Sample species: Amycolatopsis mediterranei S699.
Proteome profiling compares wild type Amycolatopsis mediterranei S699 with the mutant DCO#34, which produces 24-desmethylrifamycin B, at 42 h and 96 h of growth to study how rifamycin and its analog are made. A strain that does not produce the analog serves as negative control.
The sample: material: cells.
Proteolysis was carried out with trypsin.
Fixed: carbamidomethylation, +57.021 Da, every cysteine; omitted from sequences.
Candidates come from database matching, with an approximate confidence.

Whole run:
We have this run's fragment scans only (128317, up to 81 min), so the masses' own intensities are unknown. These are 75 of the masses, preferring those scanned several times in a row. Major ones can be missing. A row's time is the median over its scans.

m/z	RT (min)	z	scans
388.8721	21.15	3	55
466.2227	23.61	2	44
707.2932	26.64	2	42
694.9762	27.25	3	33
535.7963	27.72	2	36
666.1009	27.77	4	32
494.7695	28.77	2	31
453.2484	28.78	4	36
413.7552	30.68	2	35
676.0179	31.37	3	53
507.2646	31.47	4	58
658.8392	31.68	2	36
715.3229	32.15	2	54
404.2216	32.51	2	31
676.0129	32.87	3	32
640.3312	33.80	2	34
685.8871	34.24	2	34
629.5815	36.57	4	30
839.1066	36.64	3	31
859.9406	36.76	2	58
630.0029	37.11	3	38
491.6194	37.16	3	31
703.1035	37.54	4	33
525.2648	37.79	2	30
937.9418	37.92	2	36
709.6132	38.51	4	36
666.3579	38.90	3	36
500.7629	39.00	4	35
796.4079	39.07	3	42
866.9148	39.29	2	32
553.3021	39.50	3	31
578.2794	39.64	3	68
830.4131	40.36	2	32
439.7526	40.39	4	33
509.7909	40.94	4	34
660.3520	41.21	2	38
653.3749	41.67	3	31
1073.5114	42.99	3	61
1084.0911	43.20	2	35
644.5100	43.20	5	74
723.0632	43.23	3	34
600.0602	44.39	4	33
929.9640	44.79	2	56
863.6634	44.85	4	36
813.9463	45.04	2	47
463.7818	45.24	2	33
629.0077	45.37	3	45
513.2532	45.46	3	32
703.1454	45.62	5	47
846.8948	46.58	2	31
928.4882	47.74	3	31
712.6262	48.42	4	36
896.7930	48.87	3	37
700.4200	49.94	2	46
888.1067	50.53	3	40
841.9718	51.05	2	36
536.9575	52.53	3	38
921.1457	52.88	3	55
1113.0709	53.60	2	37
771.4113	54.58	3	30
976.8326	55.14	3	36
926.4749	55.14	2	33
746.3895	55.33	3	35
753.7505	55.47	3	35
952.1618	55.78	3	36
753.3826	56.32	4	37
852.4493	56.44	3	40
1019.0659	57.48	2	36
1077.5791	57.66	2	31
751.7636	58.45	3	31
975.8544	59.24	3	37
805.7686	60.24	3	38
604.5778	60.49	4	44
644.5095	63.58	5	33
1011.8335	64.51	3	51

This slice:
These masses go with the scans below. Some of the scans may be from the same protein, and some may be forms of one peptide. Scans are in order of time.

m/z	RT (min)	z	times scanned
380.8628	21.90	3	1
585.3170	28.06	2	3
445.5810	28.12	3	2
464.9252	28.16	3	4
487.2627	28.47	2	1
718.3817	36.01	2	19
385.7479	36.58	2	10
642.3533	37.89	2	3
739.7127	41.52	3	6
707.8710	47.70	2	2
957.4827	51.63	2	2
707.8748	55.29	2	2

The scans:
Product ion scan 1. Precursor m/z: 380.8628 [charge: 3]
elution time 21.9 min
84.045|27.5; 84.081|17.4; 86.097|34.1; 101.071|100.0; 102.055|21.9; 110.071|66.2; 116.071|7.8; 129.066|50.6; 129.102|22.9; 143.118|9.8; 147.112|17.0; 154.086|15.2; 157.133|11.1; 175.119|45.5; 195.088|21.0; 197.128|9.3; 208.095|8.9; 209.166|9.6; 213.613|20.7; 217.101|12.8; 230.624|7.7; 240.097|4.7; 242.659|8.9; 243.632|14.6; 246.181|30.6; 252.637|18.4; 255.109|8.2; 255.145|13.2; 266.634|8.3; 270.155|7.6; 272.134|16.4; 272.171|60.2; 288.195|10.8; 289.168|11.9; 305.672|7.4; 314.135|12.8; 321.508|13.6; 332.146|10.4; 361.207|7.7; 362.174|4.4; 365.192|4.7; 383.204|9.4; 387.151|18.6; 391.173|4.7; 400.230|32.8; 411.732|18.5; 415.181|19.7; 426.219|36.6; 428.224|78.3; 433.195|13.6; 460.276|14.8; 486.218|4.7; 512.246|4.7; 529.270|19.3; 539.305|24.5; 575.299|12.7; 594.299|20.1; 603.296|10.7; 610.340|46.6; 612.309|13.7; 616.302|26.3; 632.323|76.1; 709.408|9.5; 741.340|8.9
Labelled peaks:
mz,ion
175.12,y1
272.17,y2
400.23,y3
529.27,y4
616.30,y5
272.13,b2
428.22,b4
612.31,b6
255.15,y2-NH3
383.20,y3-NH3
512.25,y4-NH3
426.22,y8-H2O(2+)
255.11,b2-NH3
594.30,b6-H2O
362.17,b7-H2O(2+)
314.14,int. PSE
84.05,immonium E-H2O
101.07,immonium Q
102.06,immonium E
Proposed peptide: DRVGPSEQPR
Probability correct: 0.99
Lower-ranked matches: nothing close
Further peaks fit a co-eluting peptide: GAGDVDVK [z=2] - b2 129.07, y1 147.11, y2 246.18, y3 361.21, y4 460.28, y5 575.30, y6 632.32

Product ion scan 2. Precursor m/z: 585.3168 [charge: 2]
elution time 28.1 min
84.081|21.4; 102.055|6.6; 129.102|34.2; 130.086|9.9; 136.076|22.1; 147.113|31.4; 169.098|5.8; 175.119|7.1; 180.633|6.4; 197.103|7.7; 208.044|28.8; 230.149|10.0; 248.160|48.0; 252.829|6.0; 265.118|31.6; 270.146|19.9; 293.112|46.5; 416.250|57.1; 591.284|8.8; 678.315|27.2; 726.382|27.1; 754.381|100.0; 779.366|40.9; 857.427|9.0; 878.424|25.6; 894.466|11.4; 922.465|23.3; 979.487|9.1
Labelled peaks: none made
Proposed peptide: no reliable match

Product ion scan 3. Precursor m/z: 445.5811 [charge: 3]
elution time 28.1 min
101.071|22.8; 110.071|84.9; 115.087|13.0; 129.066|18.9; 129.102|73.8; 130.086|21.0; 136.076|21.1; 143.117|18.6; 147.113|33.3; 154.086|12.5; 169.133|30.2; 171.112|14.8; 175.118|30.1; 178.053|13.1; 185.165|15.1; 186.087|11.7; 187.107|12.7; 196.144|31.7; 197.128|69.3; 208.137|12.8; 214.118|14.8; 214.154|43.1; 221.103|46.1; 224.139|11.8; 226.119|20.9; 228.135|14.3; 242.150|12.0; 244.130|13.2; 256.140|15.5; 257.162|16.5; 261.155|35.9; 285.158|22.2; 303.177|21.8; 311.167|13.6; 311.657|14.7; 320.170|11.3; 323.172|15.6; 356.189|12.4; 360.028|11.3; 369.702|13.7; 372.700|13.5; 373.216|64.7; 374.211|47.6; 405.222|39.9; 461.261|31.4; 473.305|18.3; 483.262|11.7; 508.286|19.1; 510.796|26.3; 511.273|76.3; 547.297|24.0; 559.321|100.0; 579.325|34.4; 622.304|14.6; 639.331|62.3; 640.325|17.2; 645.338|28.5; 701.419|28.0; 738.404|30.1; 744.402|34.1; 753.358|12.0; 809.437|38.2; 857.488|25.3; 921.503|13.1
Labelled peaks:
mz,ion
175.12,y1
303.18,y3
374.21,y4
511.27,y5
256.14,y5(2+)
639.33,y6
320.17,y6(2+)
738.40,y7
369.70,y7(2+)
809.44,y8
405.22,y8(2+)
483.26,y10(2+)
547.30,y12(2+)
242.15,b2
622.30,y6-NH3
311.66,y6-NH3(2+)
224.14,b2-H2O
508.29,b6-H2O
579.33,b7-H2O
101.07,a1
214.15,a2
186.09,int. AGG
214.12,int. GGV
228.14,int. GVA
285.16,int. AGGV
110.07,immonium H
Proposed peptide: QLAGGVAVQHAAGR
Probability correct: 0.99
Lower-ranked matches: nothing close

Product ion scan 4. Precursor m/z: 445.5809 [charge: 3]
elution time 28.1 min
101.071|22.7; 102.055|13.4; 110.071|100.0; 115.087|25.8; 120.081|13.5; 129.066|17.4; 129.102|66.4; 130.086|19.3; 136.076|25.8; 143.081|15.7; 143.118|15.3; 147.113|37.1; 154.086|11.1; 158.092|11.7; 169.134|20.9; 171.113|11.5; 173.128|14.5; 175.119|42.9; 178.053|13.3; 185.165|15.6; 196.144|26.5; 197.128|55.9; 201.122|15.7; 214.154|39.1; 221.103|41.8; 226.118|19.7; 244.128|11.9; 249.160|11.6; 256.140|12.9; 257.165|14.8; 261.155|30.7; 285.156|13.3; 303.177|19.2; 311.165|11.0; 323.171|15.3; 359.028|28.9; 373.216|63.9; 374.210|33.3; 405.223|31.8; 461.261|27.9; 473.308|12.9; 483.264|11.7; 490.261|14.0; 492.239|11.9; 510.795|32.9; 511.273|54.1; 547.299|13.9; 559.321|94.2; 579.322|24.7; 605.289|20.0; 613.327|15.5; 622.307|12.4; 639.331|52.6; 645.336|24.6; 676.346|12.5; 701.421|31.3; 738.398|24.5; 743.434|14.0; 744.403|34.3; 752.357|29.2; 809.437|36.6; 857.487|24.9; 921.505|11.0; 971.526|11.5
Same precursor as scan 3 and at about the same time. The peaks in common include that scan's y5, y5(2+), y6, y7, y8, y8(2+), y10(2+) and y12(2+).
Labelled peaks:
mz,ion
175.12,y1
303.18,y3
374.21,y4
511.27,y5
256.14,y5(2+)
639.33,y6
738.40,y7
809.44,y8
405.22,y8(2+)
483.26,y10(2+)
547.30,y12(2+)
158.09,y1-NH3
622.31,y6-NH3
579.32,b7-H2O
101.07,a1
214.15,a2
285.16,int. AGGV
110.07,immonium H
Proposed peptide: QLAGGVAVQHAAGR
Probability correct: 0.99
Lower-ranked matches: nothing close

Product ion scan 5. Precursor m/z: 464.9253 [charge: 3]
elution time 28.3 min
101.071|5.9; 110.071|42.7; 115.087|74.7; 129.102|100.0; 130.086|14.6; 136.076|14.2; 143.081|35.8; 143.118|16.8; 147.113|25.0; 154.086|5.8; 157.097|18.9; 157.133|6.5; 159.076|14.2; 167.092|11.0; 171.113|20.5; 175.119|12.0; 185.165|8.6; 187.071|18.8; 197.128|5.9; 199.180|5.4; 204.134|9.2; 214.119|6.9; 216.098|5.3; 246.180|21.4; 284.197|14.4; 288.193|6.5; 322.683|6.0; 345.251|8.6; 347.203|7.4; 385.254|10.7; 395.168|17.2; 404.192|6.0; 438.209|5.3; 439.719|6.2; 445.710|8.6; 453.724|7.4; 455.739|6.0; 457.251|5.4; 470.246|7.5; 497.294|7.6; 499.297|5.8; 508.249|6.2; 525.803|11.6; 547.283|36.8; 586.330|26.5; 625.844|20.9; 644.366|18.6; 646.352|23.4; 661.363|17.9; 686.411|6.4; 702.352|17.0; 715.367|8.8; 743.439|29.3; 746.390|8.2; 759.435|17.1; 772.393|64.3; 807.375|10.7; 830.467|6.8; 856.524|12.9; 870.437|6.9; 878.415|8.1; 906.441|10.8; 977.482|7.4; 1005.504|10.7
Labelled peaks: none made
Proposed peptide: no reliable match
Part of the spectrum fits: GVGESNPLR [z=2] - b2 157.10, y1 175.12, b3 214.12, y3 385.25, y4 499.30, y5 586.33, y7 772.39

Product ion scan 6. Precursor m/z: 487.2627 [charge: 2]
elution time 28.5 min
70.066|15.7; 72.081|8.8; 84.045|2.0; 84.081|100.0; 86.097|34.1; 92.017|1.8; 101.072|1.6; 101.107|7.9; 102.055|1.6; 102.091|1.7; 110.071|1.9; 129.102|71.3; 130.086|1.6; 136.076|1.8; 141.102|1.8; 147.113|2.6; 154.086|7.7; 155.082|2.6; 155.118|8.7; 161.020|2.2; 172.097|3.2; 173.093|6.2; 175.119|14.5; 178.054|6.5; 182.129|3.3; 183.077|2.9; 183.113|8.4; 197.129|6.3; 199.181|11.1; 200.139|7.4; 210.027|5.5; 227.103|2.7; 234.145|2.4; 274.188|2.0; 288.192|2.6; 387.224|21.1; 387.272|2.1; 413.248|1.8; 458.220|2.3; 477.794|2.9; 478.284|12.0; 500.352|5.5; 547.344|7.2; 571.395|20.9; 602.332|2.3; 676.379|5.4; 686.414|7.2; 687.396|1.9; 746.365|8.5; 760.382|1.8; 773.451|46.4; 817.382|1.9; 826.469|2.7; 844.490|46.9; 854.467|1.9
Labelled peaks:
mz,ion
147.11,y1
234.15,y2
547.34,y5
676.38,y6
773.45,y7
387.22,y7(2+)
844.49,y8
129.10,y1-H2O
130.09,y1-NH3
826.47,y8-H2O
183.08,b2-H2O
102.06,a1
173.09,a2
70.07,immonium P
72.08,immonium V
84.05,immonium E-H2O
84.08,immonium K-NH3
86.10,immonium L/I
101.11,immonium K
Proposed peptide: EAPETLVSK
Probability correct: 0.99
Lower-ranked matches: nothing close

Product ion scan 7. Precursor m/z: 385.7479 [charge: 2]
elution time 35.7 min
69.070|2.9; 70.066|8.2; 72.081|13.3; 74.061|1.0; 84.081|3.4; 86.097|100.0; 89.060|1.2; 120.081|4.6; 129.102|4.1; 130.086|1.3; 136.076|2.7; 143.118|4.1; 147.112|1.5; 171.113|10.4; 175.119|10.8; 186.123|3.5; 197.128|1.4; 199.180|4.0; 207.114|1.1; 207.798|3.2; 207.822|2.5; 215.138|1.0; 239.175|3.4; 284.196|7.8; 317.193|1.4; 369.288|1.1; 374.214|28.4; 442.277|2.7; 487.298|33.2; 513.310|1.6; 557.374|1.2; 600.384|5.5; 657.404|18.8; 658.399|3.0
Labelled peaks:
mz,ion
175.12,y1
317.19,y3
374.21,y4
487.30,y5
600.38,y6
657.40,y7
171.11,b2
284.20,b3
143.12,a2
86.10,immonium L/I
Proposed peptide: IGILGAAR
Probability correct: 0.99
Lower-ranked matches: nothing close

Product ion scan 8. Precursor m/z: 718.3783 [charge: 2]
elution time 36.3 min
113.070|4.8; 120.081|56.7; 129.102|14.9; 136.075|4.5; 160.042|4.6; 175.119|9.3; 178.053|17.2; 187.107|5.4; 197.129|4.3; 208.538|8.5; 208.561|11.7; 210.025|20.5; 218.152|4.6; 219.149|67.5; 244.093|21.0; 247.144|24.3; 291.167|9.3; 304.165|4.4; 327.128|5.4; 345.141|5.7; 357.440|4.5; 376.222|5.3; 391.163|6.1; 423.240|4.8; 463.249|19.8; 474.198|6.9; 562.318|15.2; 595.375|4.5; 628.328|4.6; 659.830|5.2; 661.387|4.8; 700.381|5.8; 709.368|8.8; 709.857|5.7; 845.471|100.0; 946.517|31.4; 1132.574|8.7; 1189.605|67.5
Labelled peaks:
mz,ion
218.15,y2
376.22,y4
463.25,y5
562.32,y6
661.39,y7
845.47,y9
423.24,y9(2+)
946.52,y10
1132.57,y12
1189.61,y13
247.14,b2
304.17,b3
129.10,y1-H2O
659.83,y14-H2O(2+)
219.15,a2
709.37,p-H2O(2+)
709.86,p-NH3(2+)
187.11,int. SV
244.09,int. GGE
345.14,int. GGET
391.16,int. FGGE
120.08,immonium F
Proposed peptide: VFGGETPSVVSASAK
Probability correct: 0.99
Lower-ranked matches: nothing close

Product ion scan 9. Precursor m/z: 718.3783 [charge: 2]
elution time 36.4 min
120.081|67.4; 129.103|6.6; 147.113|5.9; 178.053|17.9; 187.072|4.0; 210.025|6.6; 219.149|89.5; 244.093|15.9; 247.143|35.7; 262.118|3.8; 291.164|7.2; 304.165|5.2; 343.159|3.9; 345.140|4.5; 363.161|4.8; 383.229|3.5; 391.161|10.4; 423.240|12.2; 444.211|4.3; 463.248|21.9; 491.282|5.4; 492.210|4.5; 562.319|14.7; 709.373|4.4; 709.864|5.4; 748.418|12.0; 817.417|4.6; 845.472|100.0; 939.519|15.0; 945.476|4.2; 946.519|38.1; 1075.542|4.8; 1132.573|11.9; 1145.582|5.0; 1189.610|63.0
Same precursor as scan 8 and at about the same time. Shared peaks include scan 8's b3, y5, y6, y9, y9(2+), y10, y12 and y13.
Labelled peaks:
mz,ion
147.11,y1
463.25,y5
562.32,y6
748.42,y8
845.47,y9
423.24,y9(2+)
946.52,y10
1132.57,y12
1189.61,y13
247.14,b2
304.17,b3
129.10,y1-H2O
219.15,a2
709.37,p-H2O(2+)
709.86,p-NH3(2+)
187.07,int. GE
244.09,int. GGE
262.12,int. FGG
345.14,int. GGET
383.23,int. PSVV
391.16,int. FGGE
120.08,immonium F
Proposed peptide: VFGGETPSVVSASAK
Probability correct: 0.99
Lower-ranked matches: nothing close
Further peaks fit a co-eluting peptide: AFRDEVVQSIGSK [z=2] - y3 291.16, y5 491.28, b7 817.42, b8 945.48

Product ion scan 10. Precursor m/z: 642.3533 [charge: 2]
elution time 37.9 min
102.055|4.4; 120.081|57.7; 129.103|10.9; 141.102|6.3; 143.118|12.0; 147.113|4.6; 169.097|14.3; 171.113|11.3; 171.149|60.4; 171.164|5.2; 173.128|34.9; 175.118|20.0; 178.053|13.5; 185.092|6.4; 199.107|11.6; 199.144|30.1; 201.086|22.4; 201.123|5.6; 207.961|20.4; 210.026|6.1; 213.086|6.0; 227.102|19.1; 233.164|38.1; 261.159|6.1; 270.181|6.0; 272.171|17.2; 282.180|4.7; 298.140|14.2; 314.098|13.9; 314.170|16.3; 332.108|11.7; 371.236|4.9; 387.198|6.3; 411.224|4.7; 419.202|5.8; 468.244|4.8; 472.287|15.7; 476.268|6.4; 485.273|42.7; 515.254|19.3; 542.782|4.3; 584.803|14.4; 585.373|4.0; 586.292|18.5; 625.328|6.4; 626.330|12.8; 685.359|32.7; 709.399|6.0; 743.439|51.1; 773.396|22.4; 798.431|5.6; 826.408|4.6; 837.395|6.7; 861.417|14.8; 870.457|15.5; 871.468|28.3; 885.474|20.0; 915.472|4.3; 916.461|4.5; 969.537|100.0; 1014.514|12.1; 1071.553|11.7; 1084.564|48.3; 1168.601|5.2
Labelled peaks:
mz,ion
175.12,y1
387.20,y3
515.25,y5
586.29,y6
685.36,y7
885.47,y9
1014.51,y10
171.11,b2
270.18,b3
468.24,b5-H2O
143.12,a2
102.06,immonium E
Proposed peptide: AVVESIVAGAPDR
Probability correct: 0.99
Lower-ranked matches: nothing close
Further peaks fit a co-eluting peptide: VVDPETGLTVPR [z=2] - b2 199.14, y2 272.17, b3 314.17, y3 371.24, b4 411.22, y4 472.29, y5 585.37, y7 743.44, y9 969.54, y10 1084.56

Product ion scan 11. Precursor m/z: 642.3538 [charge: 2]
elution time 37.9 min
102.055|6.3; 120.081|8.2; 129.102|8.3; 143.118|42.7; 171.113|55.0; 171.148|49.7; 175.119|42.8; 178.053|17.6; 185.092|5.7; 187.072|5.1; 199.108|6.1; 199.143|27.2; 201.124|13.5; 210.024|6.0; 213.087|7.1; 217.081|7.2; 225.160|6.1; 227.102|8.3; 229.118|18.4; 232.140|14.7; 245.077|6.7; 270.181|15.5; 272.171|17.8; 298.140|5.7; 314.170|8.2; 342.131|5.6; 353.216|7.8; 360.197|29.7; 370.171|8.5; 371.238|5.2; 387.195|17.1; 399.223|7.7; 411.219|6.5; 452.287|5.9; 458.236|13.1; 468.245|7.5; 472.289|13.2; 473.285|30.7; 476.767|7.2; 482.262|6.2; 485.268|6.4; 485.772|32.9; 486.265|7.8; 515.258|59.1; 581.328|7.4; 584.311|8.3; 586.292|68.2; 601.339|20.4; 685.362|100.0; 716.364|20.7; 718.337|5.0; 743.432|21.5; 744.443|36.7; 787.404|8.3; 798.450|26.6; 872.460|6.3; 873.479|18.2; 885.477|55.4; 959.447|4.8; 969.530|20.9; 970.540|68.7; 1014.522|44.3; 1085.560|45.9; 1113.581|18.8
Same precursor as scan 10 and at about the same time. Recurring here: that scan's b3, y1, y3, y5, y6, y7, y9 and y10.
Labelled peaks:
mz,ion
175.12,y1
387.20,y3
458.24,y4
515.26,y5
586.29,y6
685.36,y7
798.45,y8
885.48,y9
1014.52,y10
1113.58,y11
171.11,b2
270.18,b3
399.22,b4
370.17,y3-NH3
468.25,b5-H2O
581.33,b6-H2O
143.12,a2
185.09,int. PD-CO
201.12,int. SI
213.09,int. PD
217.08,int. ES
229.12,int. VE
102.06,immonium E
Proposed peptide: AVVESIVAGAPDR
Probability correct: 0.99
Lower-ranked matches: nothing close
Further peaks fit a co-eluting peptide: VVDPETGLTVPR [z=2] - b2 199.14, y2 272.17, b3 314.17, y3 371.24, y4 472.29, y9 969.53

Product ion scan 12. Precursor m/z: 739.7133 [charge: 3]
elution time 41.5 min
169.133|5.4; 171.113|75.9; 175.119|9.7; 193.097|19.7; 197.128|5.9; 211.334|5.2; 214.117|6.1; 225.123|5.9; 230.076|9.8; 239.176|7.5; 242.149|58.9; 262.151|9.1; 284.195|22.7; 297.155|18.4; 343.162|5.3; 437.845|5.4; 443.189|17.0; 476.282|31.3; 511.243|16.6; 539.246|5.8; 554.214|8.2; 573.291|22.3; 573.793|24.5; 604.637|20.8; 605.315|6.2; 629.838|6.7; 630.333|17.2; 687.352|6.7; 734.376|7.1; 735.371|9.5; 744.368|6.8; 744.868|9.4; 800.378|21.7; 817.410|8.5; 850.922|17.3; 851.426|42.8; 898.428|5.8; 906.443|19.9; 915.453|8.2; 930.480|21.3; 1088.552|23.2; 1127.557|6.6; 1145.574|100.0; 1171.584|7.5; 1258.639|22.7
Labelled peaks: none made
Proposed peptide: no reliable match

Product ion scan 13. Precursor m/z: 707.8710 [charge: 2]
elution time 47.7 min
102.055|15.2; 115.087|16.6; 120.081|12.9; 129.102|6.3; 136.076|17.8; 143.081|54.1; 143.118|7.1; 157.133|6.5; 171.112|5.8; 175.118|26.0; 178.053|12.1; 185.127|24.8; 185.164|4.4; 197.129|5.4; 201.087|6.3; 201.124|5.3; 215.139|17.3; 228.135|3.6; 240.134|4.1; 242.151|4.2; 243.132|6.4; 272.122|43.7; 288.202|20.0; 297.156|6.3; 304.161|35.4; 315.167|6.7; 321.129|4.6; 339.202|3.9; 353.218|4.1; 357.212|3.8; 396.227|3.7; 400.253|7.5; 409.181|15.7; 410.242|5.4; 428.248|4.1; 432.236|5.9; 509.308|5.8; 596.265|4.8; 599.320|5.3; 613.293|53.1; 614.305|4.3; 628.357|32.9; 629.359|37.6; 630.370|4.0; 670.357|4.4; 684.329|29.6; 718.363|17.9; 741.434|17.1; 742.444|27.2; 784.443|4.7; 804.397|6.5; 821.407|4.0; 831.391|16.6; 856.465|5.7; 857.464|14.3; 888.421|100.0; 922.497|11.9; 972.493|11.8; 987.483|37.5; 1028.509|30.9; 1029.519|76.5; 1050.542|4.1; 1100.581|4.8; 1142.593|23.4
Labelled peaks:
mz,ion
175.12,y1
304.16,y2
613.29,y5
684.33,y6
831.39,y7
888.42,y8
987.48,y9
1100.58,y10
171.11,b2
228.14,b3
315.17,b4
428.25,b5
596.27,y5-NH3
614.31,y12-NH3(2+)
670.36,y13-H2O(2+)
297.16,b4-H2O
410.24,b5-H2O
509.31,b6-H2O
784.44,b9-H2O
143.12,a2
400.25,a5
357.21,int. GSLV
102.06,immonium E
120.08,immonium F
Proposed peptide: GLGSLVGFAPPDER
Probability correct: 0.99
Lower-ranked matches: nothing close
Further peaks fit a co-eluting peptide: AAELGDDLPVAWR [z=2] - b2 143.08, b3 272.12, y3 432.24, y5 628.36, y6 741.43, y7 856.47, y9 1028.51

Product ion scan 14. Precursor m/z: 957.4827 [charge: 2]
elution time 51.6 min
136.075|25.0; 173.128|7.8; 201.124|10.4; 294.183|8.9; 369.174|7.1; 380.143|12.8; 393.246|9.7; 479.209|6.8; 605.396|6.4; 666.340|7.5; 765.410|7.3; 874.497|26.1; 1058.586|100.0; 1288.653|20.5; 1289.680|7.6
Labelled peaks:
mz,ion
294.18,y2
393.25,y3
605.40,y5
874.50,y8
1058.59,y10
1288.65,y12
201.12,b2
479.21,b4
173.13,a2
369.17,int. PGDV
380.14,int. TYD
136.08,immonium Y
Proposed peptide: VTYDFTEPSPGDVIVFK
Probability correct: 0.99
Lower-ranked matches: nothing close

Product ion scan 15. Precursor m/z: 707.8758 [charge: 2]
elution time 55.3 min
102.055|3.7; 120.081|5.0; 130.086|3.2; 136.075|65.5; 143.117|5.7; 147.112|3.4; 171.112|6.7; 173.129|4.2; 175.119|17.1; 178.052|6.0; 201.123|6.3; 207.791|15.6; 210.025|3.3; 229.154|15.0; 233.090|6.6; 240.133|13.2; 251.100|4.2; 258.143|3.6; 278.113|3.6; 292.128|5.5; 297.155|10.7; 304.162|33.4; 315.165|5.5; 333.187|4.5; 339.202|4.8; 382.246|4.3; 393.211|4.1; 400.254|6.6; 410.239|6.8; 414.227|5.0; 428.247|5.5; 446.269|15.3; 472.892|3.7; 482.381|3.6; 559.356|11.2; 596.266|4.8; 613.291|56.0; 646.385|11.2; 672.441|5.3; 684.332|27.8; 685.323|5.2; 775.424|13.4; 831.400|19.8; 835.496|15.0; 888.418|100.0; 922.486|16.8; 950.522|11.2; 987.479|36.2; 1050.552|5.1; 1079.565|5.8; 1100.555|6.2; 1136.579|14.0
The same precursor as scan 13, but 8 min later. Shared peaks include scan 13's b5, y1, y2, y5, y6, y7, y8 and y9.
Labelled peaks:
mz,ion
175.12,y1
304.16,y2
613.29,y5
684.33,y6
831.40,y7
888.42,y8
987.48,y9
1100.56,y10
171.11,b2
315.17,b4
428.25,b5
596.27,y5-NH3
297.16,b4-H2O
410.24,b5-H2O
143.12,a2
400.25,a5
173.13,int. SL-CO
201.12,int. SL
240.13,int. LGS-H2O
258.14,int. LGS
102.06,immonium E
120.08,immonium F
Proposed peptide: GLGSLVGFAPPDER
Probability correct: 0.90
Lower-ranked matches: nothing close
Further peaks fit a co-eluting peptide: YNGEDYLILSAR [z=2] - b2 278.11, y3 333.19, y4 446.27, y5 559.36, y6 672.44, y7 835.50, y8 950.52, y9 1079.57

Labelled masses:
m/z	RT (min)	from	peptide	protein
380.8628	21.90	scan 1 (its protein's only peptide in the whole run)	DRVGPSEQPR	TIGR02453 family protein (A0A9R0NUP8) (rests on one peptide)
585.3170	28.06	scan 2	unlabelled	-
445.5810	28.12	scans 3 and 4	QLAGGVAVQHAAGR	23S rRNA methyltransferase (A0A9R0NUY0)
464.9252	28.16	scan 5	unlabelled	-
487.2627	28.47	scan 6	EAPETLVSK	lgt
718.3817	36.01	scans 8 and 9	VFGGETPSVVSASAK	NAD binding oxidoreductase (A0A9R0U6V4)
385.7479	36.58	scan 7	IGILGAAR	NAD binding oxidoreductase (A0A9R0U6V4)
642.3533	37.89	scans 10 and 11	AVVESIVAGAPDR	23S rRNA methyltransferase (A0A9R0NUY0)
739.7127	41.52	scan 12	unlabelled	-
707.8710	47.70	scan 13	GLGSLVGFAPPDER	Signal peptidase I (A0A9R0NTS8)
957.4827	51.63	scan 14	VTYDFTEPSPGDVIVFK	Signal peptidase I (A0A9R0NTS8)
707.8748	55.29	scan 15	GLGSLVGFAPPDER	Signal peptidase I (A0A9R0NTS8)

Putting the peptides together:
- Scans 3, 4, 10 and 11: 2 peptides of 23S rRNA methyltransferase (RAM_13285, A0A9R0NUY0). These scans cover residues 207-220 and 336-348 of its 395 residues.
- Scans 7, 8 and 9: 2 peptides of NAD binding oxidoreductase (RAM_07610, A0A9R0U6V4). These scans cover residues 5-12 and 187-201 of its 327 residues.
- Scans 13, 14 and 15: 2 peptides of Signal peptidase I (RAM_09960, A0A9R0NTS8). These scans cover residues 98-114 and 139-152 of its 311 residues.